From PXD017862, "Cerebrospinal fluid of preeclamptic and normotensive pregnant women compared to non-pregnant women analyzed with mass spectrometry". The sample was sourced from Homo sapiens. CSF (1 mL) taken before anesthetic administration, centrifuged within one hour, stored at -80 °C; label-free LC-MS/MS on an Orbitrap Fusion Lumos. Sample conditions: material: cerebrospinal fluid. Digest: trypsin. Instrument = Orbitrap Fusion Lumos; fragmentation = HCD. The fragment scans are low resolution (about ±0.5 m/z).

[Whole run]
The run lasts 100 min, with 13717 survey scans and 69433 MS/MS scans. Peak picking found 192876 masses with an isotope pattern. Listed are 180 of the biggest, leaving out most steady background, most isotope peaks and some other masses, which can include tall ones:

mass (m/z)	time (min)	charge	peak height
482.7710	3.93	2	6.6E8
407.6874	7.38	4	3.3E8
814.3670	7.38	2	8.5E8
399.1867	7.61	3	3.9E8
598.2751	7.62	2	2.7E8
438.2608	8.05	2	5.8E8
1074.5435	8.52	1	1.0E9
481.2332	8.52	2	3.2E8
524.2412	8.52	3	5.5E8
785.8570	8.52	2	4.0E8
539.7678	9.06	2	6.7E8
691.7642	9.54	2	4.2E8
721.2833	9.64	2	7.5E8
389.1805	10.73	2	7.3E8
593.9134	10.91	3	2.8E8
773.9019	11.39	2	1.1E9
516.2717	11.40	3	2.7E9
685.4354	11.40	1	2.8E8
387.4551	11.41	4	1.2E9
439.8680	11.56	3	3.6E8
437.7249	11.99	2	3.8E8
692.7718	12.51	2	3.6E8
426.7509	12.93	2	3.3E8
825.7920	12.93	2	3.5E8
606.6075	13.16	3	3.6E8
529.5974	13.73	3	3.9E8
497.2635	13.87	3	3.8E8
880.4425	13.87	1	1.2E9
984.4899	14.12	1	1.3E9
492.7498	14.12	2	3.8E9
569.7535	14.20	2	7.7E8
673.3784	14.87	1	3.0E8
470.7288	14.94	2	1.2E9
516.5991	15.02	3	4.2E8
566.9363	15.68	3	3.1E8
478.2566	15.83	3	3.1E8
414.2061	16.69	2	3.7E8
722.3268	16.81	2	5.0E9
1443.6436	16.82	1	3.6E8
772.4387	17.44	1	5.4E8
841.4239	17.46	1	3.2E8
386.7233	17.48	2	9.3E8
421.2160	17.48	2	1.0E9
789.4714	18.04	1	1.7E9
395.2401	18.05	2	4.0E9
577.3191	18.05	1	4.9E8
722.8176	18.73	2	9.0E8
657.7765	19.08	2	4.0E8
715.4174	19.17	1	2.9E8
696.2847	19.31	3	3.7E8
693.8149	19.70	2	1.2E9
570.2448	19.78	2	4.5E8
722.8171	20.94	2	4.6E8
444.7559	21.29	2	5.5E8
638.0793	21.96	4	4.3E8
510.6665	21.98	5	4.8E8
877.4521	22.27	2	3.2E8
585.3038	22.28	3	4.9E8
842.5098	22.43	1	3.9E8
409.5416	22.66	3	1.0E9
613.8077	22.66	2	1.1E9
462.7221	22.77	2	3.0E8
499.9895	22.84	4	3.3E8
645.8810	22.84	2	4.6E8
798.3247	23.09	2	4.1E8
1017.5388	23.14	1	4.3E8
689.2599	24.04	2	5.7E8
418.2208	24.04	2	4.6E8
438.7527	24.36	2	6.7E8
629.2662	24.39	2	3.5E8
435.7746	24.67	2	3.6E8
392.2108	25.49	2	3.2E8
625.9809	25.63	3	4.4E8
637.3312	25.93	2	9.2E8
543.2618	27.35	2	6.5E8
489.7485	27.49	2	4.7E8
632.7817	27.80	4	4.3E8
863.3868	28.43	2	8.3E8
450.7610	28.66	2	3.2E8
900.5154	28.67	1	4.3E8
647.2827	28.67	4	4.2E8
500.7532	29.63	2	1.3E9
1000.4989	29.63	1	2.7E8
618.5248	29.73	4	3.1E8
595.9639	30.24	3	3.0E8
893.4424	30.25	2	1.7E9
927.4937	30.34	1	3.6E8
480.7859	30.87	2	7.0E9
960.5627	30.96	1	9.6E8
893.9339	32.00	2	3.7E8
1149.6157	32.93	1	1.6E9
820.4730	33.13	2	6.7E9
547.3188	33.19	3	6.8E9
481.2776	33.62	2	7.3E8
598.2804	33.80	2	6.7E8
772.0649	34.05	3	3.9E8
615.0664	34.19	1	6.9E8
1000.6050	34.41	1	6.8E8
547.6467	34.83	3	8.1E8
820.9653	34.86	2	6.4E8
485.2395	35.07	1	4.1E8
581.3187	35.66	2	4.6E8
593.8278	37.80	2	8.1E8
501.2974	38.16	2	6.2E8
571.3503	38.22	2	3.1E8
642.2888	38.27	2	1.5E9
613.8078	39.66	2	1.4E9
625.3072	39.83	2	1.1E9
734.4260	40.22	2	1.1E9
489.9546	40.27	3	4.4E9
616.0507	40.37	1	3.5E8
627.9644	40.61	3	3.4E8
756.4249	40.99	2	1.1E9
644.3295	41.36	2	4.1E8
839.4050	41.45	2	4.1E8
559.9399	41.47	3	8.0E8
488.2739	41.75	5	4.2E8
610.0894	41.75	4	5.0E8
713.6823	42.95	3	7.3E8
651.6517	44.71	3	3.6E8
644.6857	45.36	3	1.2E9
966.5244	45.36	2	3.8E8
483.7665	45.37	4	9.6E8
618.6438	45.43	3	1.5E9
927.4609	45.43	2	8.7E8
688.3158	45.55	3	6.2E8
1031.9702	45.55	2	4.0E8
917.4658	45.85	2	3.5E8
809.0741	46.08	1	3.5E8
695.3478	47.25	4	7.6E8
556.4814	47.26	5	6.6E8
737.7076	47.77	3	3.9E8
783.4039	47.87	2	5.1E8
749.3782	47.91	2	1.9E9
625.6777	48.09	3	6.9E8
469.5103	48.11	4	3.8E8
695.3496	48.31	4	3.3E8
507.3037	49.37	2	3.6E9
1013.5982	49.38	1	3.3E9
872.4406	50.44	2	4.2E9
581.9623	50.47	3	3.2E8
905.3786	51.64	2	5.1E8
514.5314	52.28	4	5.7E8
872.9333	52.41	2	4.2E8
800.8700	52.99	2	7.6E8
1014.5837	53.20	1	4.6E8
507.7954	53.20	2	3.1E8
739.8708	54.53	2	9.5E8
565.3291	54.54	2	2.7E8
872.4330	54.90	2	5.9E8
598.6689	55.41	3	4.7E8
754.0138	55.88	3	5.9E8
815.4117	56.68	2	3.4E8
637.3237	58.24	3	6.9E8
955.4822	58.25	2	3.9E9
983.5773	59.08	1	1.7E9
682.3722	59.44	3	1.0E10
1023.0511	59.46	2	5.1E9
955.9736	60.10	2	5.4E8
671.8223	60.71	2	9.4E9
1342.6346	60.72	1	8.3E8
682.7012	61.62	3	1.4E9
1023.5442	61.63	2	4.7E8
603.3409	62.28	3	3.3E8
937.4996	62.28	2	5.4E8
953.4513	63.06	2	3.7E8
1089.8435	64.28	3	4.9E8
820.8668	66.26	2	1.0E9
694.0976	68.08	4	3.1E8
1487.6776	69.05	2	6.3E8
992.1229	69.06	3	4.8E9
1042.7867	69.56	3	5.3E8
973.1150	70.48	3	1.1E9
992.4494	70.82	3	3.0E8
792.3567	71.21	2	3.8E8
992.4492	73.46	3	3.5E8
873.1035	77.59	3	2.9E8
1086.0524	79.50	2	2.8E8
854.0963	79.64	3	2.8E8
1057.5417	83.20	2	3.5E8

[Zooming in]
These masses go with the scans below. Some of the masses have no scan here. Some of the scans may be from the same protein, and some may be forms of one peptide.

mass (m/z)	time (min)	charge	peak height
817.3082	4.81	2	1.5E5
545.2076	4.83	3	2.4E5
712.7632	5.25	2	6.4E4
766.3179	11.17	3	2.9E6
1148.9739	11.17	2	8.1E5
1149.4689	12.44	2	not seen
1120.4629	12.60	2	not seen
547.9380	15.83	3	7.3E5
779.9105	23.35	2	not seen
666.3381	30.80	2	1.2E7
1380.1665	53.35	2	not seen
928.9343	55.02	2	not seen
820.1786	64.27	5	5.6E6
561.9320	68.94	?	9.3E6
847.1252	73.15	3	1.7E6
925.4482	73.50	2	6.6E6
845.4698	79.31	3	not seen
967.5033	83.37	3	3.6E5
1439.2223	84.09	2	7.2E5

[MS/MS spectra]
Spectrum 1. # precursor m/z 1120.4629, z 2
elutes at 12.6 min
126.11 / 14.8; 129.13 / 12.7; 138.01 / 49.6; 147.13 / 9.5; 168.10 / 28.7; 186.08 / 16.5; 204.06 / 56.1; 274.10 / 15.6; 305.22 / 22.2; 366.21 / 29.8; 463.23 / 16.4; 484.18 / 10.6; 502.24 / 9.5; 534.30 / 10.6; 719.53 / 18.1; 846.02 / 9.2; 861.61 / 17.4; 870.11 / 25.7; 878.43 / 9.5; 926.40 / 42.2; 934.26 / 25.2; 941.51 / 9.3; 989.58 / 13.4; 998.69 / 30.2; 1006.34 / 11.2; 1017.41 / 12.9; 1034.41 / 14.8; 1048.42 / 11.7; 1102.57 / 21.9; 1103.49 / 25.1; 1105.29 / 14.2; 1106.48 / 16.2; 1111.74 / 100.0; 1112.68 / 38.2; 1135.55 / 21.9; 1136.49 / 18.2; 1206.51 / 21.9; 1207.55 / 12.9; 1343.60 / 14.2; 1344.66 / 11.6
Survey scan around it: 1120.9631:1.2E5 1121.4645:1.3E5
Call: EDAGEYECHASNSQGQASASAK
Probability: 0.99
Peak assignments: 1111.74 parent-H2O++, 998.69 y20++, 870.11 y17++, 934.26 y10+ or y18++, 305.22 y3+, 1135.55 y12+, 1206.51 y13+, 1136.49 y12+ isotope, 719.53 y8+, 463.23 y5+, 1034.41 b9+, 1105.29 b10+, 1343.60 y14+, 989.58 y20-H2O++, 1207.55 y13+ isotope, 129.13 y1-H2O+, 1048.42 y11+, 1344.66 y14+ isotope, 1006.34 a9+, 534.30 y6+, 484.18 b5-H2O+, 502.24 b5+, 147.13 y1+

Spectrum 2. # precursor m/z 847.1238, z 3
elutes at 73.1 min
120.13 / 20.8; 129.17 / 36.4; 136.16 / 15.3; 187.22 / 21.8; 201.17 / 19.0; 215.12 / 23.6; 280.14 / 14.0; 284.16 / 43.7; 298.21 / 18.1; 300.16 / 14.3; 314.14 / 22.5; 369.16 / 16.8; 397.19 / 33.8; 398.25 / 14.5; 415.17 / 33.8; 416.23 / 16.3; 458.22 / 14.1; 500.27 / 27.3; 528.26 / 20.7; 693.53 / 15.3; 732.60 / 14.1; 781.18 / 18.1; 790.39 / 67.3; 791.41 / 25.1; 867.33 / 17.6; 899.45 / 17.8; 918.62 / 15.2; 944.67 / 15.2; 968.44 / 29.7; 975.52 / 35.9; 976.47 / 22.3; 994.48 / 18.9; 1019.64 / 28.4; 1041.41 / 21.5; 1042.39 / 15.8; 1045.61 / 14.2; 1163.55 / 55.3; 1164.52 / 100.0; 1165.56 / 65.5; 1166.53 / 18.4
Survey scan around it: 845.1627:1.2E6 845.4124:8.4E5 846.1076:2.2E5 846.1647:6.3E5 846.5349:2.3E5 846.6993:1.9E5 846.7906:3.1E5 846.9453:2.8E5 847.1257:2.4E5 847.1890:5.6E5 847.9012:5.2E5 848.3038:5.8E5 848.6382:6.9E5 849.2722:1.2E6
Call: not identified

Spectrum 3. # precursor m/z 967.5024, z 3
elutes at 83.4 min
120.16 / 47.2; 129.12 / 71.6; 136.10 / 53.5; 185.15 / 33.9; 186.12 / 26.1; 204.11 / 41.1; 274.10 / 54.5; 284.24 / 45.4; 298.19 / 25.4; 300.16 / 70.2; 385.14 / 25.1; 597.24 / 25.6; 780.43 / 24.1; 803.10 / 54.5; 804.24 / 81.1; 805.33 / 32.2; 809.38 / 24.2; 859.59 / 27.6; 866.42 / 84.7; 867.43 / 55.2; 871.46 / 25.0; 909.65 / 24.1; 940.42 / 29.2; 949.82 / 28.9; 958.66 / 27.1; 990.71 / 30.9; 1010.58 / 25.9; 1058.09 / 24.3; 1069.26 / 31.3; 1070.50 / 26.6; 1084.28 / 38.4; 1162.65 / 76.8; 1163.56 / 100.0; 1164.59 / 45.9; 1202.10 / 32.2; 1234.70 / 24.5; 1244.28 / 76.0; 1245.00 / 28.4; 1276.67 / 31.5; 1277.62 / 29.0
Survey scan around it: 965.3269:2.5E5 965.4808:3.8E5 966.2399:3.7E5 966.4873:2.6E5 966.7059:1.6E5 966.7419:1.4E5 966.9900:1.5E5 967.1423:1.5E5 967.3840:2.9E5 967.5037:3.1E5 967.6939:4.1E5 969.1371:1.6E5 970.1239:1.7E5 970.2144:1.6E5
Call: ALDIYSAVDDASHEKELIEALQEVLK at M+1
Probability: 0.30
Alternative assignments: KSQVSIRYNSM[+15.9949]PVPGPNGTILMETHK 0.20
Another sequence also explains some of the peaks.
Peak assignments for the leading candidate: 1162.65 y21++, 1244.28 y22++, 129.12 y1-H2O+, 300.16 b3+, 136.10 imm Y, 185.15 b2+, 385.14 a4+

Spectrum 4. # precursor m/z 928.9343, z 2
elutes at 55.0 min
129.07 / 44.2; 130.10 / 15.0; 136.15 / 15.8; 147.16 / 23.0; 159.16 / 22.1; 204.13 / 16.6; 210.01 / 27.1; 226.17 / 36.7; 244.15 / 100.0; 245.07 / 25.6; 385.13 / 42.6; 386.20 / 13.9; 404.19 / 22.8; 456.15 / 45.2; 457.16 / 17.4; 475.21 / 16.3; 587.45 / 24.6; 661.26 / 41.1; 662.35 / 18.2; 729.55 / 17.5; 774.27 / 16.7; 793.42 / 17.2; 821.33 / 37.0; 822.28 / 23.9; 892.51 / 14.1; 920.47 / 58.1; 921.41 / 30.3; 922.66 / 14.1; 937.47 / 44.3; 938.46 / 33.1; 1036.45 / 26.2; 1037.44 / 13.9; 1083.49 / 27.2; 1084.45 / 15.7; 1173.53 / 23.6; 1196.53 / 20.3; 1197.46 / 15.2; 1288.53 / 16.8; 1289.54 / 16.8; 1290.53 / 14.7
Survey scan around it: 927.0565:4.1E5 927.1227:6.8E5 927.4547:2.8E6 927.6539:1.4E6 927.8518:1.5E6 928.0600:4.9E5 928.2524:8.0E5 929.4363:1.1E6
Call: [-17.0265]-QSWAIDHVYIGEAC[+57.0215]PK
Probability: 0.99
Peak assignments: 244.15 y2+, 456.15 b4+, 937.47 y8+, 129.07 y1-H2O+, 385.13 b3+, 661.26 y6+, 821.33 b7+, 226.17 y2-H2O+, 938.46 y8+ isotope, 1083.49 b9+, 1036.45 y9+, 587.45 y10++, 822.28 b7+ isotope, 1173.53 y10+, 147.16 y1+, 404.19 y3+, 159.16 imm W, 1196.53 b10+, 662.35 y6+ isotope, 793.42 a7+, 1288.53 y11+, 1289.54 y11+ isotope, 774.27 y7+, 475.21 y4+, 136.15 imm Y, 1084.45 b9+ isotope, 1197.46 b10+ isotope, 1037.44 y9+ isotope

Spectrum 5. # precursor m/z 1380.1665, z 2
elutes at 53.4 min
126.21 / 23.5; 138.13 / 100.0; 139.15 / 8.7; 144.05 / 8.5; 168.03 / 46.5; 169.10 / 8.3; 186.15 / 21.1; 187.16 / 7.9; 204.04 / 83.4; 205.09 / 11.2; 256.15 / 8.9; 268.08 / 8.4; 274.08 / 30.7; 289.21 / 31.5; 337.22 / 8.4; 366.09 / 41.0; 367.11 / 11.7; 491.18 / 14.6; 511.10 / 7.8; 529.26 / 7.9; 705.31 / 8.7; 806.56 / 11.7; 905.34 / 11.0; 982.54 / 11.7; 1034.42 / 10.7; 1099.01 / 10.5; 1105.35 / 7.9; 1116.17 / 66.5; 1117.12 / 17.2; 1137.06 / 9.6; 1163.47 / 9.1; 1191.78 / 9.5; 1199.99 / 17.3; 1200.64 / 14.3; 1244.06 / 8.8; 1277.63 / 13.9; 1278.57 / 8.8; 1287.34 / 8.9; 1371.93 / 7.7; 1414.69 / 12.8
Call: VSSSPAPAVSWLYHNEEVTTISDNR
Probability: 0.99
Peak assignments: 1116.17 y19++, 289.21 y2+, 274.08 b3+, 1199.99 y21++, 491.18 y4+, 1277.63 y11+, 1414.69 y12+, 806.56 y7+, 982.54 y16++, 905.34 y8+, 1034.42 y9+, 1163.47 y10+, 256.15 b3-H2O+, 1287.34 y23++, 1244.06 y22++, 1278.57 y11+ isotope, 705.31 y6+, 529.26 b6+, 511.10 b6-H2O+

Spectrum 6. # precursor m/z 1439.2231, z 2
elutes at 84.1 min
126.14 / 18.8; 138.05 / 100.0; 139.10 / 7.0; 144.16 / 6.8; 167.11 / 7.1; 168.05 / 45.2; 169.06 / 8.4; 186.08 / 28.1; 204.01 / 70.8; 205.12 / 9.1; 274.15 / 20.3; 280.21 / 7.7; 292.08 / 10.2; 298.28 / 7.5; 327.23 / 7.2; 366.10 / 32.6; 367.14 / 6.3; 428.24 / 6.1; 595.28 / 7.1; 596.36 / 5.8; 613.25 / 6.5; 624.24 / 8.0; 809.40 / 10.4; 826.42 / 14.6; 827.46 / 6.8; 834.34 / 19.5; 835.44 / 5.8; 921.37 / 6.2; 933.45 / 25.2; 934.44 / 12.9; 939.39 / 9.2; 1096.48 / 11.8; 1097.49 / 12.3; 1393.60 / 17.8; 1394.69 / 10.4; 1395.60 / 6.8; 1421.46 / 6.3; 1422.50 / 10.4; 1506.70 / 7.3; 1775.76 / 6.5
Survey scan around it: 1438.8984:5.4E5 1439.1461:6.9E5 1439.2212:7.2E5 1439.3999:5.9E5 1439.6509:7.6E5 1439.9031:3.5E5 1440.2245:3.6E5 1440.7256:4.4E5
Call: SDPVTLNVLYGPDLPSIYPSFTYYR
Probability: 0.90
Peak assignments: 933.45 y7+, 1393.60 y11+, 826.42 b8+, 934.44 y7+ isotope, 1096.48 y8+, 1394.69 y11+ isotope, 809.40 b8-NH3+, 939.39 b9+, 1506.70 y12+, 595.28 b6-H2O+, 827.46 b8+ isotope, 613.25 b6+, 1775.76 y15+, 921.37 b9-H2O+

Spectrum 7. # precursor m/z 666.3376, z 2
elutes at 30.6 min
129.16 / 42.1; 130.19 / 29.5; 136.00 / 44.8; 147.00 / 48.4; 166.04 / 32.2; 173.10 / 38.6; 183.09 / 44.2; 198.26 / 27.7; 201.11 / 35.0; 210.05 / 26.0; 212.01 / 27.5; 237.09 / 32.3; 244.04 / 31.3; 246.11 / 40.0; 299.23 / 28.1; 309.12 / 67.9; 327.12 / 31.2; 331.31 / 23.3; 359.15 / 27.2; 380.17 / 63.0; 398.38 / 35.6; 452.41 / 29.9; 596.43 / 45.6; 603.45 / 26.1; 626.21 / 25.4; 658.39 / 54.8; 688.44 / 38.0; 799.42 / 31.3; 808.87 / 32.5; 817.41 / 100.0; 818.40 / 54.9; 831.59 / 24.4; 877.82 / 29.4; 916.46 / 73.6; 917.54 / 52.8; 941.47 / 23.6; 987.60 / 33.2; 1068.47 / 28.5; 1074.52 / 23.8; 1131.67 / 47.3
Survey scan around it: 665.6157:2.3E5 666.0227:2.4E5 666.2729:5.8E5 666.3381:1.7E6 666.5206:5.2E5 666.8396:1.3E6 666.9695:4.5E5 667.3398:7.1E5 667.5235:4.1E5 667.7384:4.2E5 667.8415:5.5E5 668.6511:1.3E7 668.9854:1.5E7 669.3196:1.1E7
Call: EAGSAVEAEELVK
Probability: 0.99
Peak assignments: 817.41 y7+, 916.46 y8+, 818.40 y7+ isotope, 917.54 y8+ isotope, 147.00 y1+, 1131.67 y11+, 183.09 b2-H2O+, 129.16 y1-H2O+, 246.11 y2+, 173.10 a2+, 688.44 y6+, 201.11 b2+, 987.60 y9+, 327.12 b4-H2O+, 1068.47 b11-H2O+, 359.15 y3+, 626.21 b7-H2O+, 1074.52 y10+

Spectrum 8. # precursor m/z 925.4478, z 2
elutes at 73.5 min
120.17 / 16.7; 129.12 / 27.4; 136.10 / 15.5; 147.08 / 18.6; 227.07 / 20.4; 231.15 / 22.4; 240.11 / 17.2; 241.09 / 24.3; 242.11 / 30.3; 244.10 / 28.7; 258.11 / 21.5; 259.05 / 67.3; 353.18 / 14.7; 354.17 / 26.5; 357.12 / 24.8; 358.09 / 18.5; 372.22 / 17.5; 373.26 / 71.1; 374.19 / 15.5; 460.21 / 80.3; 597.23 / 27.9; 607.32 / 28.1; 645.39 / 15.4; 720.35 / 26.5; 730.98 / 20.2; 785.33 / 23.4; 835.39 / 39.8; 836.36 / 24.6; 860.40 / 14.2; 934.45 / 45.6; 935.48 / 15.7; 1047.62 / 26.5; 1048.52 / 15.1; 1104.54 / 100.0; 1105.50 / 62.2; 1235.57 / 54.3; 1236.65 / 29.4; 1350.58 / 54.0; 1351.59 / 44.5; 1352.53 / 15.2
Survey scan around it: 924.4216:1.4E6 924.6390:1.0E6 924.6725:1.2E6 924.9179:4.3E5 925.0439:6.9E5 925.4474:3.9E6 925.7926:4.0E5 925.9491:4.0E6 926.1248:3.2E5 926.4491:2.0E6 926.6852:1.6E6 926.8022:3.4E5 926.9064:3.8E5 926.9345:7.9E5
Call: EQ[+0.9840]LQDMGLVDLFSPEK
Probability: 0.90
Peak assignments: 1104.54 y10+, 460.21 y4+, 373.26 y3+, 259.05 b2+, 1105.50 y10+ isotope, 1235.57 y11+, 1350.58 y12+, 934.45 y8+, 1351.59 y12+ isotope, 835.39 y7+, 242.11 b2-NH3+, 1236.65 y11+ isotope, 607.32 y5+, 597.23 b5-H2O+, 129.12 y1-H2O+, 720.35 y6+, 1047.62 y9+, 354.17 b3-H2O+, 836.36 y7+ isotope, 241.09 b2-H2O+, 785.33 b7-H2O+, 231.15 a2+, 258.11 y2-H2O+, 730.98 y13-H2O++, 147.08 y1+, 372.22 b3+, 120.17 imm F, 935.48 y8+ isotope, 374.19 y3+ isotope, 1048.52 y9+ isotope

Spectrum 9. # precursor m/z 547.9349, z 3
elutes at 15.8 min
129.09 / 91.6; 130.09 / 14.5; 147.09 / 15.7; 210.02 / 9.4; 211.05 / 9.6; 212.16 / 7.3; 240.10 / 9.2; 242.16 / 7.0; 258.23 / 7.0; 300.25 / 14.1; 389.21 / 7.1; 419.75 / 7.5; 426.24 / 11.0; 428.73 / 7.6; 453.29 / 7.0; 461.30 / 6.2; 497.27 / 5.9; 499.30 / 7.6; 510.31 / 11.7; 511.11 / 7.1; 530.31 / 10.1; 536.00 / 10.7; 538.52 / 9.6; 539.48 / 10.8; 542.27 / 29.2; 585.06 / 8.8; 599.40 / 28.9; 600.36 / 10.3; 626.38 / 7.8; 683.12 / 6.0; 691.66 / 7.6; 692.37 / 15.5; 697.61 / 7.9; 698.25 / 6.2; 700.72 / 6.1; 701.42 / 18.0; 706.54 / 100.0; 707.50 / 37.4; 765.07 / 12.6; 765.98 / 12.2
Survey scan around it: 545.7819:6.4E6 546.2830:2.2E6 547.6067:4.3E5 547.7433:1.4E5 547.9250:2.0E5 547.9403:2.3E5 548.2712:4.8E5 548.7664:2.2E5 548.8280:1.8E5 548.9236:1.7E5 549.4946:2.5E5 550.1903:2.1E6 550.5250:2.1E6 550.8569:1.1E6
Call: unassigned

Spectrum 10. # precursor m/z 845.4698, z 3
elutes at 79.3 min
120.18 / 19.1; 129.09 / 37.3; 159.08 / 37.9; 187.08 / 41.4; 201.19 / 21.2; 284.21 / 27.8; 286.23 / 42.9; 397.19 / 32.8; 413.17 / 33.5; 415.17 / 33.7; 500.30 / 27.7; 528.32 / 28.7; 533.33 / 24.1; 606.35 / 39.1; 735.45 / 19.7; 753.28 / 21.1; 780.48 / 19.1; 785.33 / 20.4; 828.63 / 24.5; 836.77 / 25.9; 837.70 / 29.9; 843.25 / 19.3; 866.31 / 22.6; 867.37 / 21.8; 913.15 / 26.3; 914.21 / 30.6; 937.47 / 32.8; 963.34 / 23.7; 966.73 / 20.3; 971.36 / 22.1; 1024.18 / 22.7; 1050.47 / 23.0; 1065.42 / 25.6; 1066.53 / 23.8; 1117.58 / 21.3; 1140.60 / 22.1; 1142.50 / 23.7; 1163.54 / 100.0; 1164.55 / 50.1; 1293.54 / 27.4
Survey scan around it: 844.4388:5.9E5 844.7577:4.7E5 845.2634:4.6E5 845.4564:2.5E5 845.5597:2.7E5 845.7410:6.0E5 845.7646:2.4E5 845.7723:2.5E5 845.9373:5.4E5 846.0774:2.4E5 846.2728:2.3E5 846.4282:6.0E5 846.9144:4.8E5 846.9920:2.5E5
Call: no confident match

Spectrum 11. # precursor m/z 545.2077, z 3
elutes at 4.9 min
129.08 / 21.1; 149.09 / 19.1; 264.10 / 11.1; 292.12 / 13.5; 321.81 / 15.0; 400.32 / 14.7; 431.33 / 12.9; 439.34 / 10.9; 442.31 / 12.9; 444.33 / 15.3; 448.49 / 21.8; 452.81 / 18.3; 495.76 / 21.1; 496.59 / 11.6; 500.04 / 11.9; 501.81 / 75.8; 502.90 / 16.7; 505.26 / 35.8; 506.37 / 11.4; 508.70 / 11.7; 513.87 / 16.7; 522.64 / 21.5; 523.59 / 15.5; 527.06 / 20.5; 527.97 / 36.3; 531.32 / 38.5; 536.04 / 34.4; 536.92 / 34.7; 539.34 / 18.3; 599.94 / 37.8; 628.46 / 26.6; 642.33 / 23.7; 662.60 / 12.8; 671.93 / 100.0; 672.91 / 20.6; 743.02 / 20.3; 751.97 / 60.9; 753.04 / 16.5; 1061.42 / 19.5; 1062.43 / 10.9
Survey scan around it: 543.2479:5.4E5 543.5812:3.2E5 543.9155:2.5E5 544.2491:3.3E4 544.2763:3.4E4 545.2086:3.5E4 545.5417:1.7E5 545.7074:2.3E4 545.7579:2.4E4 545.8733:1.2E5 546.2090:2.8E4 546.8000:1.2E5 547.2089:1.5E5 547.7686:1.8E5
Call: MC[+57.0215]SGHGSC[+57.0215]DHGIC[+57.0215]R
Probability: 0.99
Peak assignments: 671.93 y12++, 501.81 y13+++, 751.97 y13++, 531.32 y9++, 599.94 y10++, 505.26 y4+, 628.46 y11++, 642.33 y5+, 448.49 y12+++ or y3+, 743.02 y13-H2O++, 1061.42 y9+, 539.34 parent-H2O+++, 321.81 y5++, 400.32 y10+++, 292.12 b2+, 506.37 y4+ isotope, 264.10 a2+, 439.34 b8++, 1062.43 y9+ isotope

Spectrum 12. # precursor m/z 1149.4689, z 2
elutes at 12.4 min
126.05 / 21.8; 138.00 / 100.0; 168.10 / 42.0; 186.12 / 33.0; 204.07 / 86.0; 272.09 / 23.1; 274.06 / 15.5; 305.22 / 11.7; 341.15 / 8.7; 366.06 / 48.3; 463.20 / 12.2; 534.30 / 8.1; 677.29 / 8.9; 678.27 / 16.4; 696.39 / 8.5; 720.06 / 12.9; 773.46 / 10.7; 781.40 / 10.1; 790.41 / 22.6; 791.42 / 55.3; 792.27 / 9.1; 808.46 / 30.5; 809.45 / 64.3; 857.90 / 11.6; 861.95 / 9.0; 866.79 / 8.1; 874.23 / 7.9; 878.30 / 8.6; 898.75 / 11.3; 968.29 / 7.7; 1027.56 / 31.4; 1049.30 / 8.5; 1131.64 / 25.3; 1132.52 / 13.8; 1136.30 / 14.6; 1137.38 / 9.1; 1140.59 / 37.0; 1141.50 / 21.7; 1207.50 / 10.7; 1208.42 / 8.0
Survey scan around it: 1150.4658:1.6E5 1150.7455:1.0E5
Relative to scan 1, this peptide measures about 58.01 Da heavier. The peaks in common include that scan's y3+, y5+ and y6+. Moved by the same mass, divided by the ion's charge: that scan's y17++ to 898.75, y20++ to 1027.56.
Call: EDAGEYEC[+57.0215]HASNSQGQ[+0.9840]ASASAK
Probability: 0.60
Alternative assignments: EDAGEYEC[+57.0215]HASNSQ[+0.9840]GQASASAK 0.15; EDAGEYEC[+57.0215]HASN[+0.9840]SQGQASASAK 0.05
The fragments leave the site open.
Peak assignments for the leading candidate: 1140.59 parent-H2O++, 1027.56 y20++, 808.46 y16-H2O++, 1136.30 y12+, 720.06 y8+, 463.20 y5+, 305.22 y3+, 898.75 y17++, 1207.50 y13+, 1137.38 y12+ isotope, 1049.30 y11+, 534.30 y6+, 1208.42 y13+ isotope

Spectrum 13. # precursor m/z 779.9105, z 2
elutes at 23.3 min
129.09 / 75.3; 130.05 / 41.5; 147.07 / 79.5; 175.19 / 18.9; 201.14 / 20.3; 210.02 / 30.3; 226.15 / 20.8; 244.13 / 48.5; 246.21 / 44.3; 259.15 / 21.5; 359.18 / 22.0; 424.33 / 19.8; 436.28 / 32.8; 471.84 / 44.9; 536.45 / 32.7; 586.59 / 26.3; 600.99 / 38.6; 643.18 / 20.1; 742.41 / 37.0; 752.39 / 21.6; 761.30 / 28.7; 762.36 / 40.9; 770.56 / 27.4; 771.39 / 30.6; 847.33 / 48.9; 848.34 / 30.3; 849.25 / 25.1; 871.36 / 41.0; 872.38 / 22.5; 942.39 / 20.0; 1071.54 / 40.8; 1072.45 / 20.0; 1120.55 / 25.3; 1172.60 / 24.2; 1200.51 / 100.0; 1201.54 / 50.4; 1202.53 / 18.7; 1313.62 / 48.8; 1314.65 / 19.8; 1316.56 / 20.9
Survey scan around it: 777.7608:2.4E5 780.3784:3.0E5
Compared with scan 7, this peptide measures about 227.15 Da heavier. Recurring here: scan 7's y1+, y2+ and y3+.
Call: AREAGSAVEAEELVK
Probability: 0.99
Peak assignments: 1200.51 b12+, 147.07 y1+, 129.09 y1-H2O+, 1201.54 b12+ isotope, 1313.62 b13+, 471.84 b10++, 246.21 y2+, 871.36 b9+, 1071.54 b11+, 600.99 b12++, 742.41 b8+, 436.28 b9++, 536.45 b11++, 1172.60 a12+, 872.38 b9+ isotope, 359.18 y3+, 643.18 b7+, 942.39 b10+, 1072.45 b11+ isotope

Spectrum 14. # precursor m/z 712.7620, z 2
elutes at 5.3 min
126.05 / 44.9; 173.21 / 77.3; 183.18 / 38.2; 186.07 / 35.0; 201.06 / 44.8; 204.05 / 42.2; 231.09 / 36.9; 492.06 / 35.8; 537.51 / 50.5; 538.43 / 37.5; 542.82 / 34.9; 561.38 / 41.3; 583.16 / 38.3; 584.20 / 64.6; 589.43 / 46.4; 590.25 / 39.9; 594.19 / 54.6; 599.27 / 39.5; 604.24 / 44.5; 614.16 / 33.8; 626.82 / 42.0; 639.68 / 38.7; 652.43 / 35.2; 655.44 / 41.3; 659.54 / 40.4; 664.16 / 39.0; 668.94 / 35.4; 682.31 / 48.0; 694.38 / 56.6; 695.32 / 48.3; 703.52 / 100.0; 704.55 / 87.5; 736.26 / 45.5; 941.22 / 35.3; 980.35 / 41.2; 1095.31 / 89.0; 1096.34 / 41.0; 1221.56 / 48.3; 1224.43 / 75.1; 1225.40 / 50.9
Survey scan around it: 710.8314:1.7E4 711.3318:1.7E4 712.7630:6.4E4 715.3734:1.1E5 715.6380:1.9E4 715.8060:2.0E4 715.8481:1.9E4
Call: VTEDDEDEDDDK
Probability: 0.85
Peak assignments: 703.52 parent-H2O++, 1095.31 y9+, 173.21 a2+, 1224.43 y10+, 1225.40 y10+ isotope, 736.26 y6+, 201.06 b2+, 980.35 y8+, 1096.34 y9+ isotope, 183.18 b2-H2O+, 492.06 y4+

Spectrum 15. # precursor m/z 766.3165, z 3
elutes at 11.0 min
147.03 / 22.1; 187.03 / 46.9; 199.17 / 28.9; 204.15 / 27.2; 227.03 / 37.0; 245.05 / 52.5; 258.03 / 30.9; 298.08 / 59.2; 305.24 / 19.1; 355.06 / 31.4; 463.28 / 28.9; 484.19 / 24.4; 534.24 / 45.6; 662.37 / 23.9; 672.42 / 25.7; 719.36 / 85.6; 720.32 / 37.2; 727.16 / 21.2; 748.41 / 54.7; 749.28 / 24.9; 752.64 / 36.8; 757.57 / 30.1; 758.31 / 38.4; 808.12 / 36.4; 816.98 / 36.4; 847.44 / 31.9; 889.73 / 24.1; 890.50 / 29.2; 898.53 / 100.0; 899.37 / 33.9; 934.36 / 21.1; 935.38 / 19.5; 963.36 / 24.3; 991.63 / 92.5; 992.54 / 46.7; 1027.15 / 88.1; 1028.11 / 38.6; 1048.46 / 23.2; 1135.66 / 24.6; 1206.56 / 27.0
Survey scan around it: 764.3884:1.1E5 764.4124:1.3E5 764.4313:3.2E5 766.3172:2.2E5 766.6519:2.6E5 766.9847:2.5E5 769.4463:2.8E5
Compared with scan 1, this peptide measures about 57.02 Da heavier. Recurring here: scan 1's y1+, y3+, y5+, y6+, y8+, y11+, y12+ and y13+. Moved by the same mass, divided by the ion's charge: that scan's y17++ to 898.53, y20++ to 1027.15.
Call: EDAGEYEC[+57.0215]HASNSQGQASASAK
Probability: 0.99
Peak assignments: 898.53 y17++, 991.63 y19++, 1027.15 y20++, 719.36 y8+, 298.08 b3-H2O+, 245.05 b2+, 534.24 y6+, 720.32 y8+ isotope, 227.03 b2-H2O+, 752.64 y15++, 816.98 y16++, 847.44 y9+, 463.28 y5+, 1206.56 y13+, 672.42 y14++, 1135.66 y12+, 484.19 b5-H2O+, 963.36 y18++, 662.37 y7+, 1048.46 y11+, 147.03 y1+, 934.36 y10+, 305.24 y3+

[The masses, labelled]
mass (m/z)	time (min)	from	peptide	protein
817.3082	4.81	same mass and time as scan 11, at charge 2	MC[+57.0215]SGHGSC[+57.0215]DHGIC[+57.0215]R	RELN
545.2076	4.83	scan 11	MC[+57.0215]SGHGSC[+57.0215]DHGIC[+57.0215]R	RELN
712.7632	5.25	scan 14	VTEDDEDEDDDK	SPOCK1
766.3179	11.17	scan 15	EDAGEYEC[+57.0215]HASNSQGQASASAK	IGFBP7
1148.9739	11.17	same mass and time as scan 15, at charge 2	EDAGEYEC[+57.0215]HASNSQGQASASAK	IGFBP7
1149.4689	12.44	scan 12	EDAGEYEC[+57.0215]HASNSQGQ[+0.9840]ASASAK (uncertain)	IGFBP7, if the peptide is right
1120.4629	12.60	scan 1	EDAGEYECHASNSQGQASASAK	IGFBP7
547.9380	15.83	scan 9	not assigned	-
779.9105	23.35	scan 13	AREAGSAVEAEELVK	CSPG5
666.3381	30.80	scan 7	EAGSAVEAEELVK	CSPG5
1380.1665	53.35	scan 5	VSSSPAPAVSWLYHNEEVTTISDNR	NCAM2
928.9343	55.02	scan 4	[-17.0265]-QSWAIDHVYIGEAC[+57.0215]PK	RELN
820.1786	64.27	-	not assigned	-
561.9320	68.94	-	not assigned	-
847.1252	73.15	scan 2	not assigned	-
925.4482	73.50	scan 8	EQ[+0.9840]LQDMGLVDLFSPEK	SERPINC1
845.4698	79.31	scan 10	not assigned	-
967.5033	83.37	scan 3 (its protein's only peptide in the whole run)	ALDIYSAVDDASHEKELIEALQEVLK at M+1 (only a guess)	CARTPT, if the peptide is right (rests on one peptide)
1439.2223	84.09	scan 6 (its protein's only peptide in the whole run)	SDPVTLNVLYGPDLPSIYPSFTYYR	PSG4 (or a close relative) (rests on one peptide)

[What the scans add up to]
- Scans 4 and 11: 2 peptides of Reelin (RELN, P78509). These scans cover residues 1036-1049 and 3218-3233 of its 3460 residues.
- Scans 7 and 13: 2 peptides of Chondroitin sulfate proteoglycan 5 (CSPG5, O95196). These scans cover residues 33-47 of its 566 residues.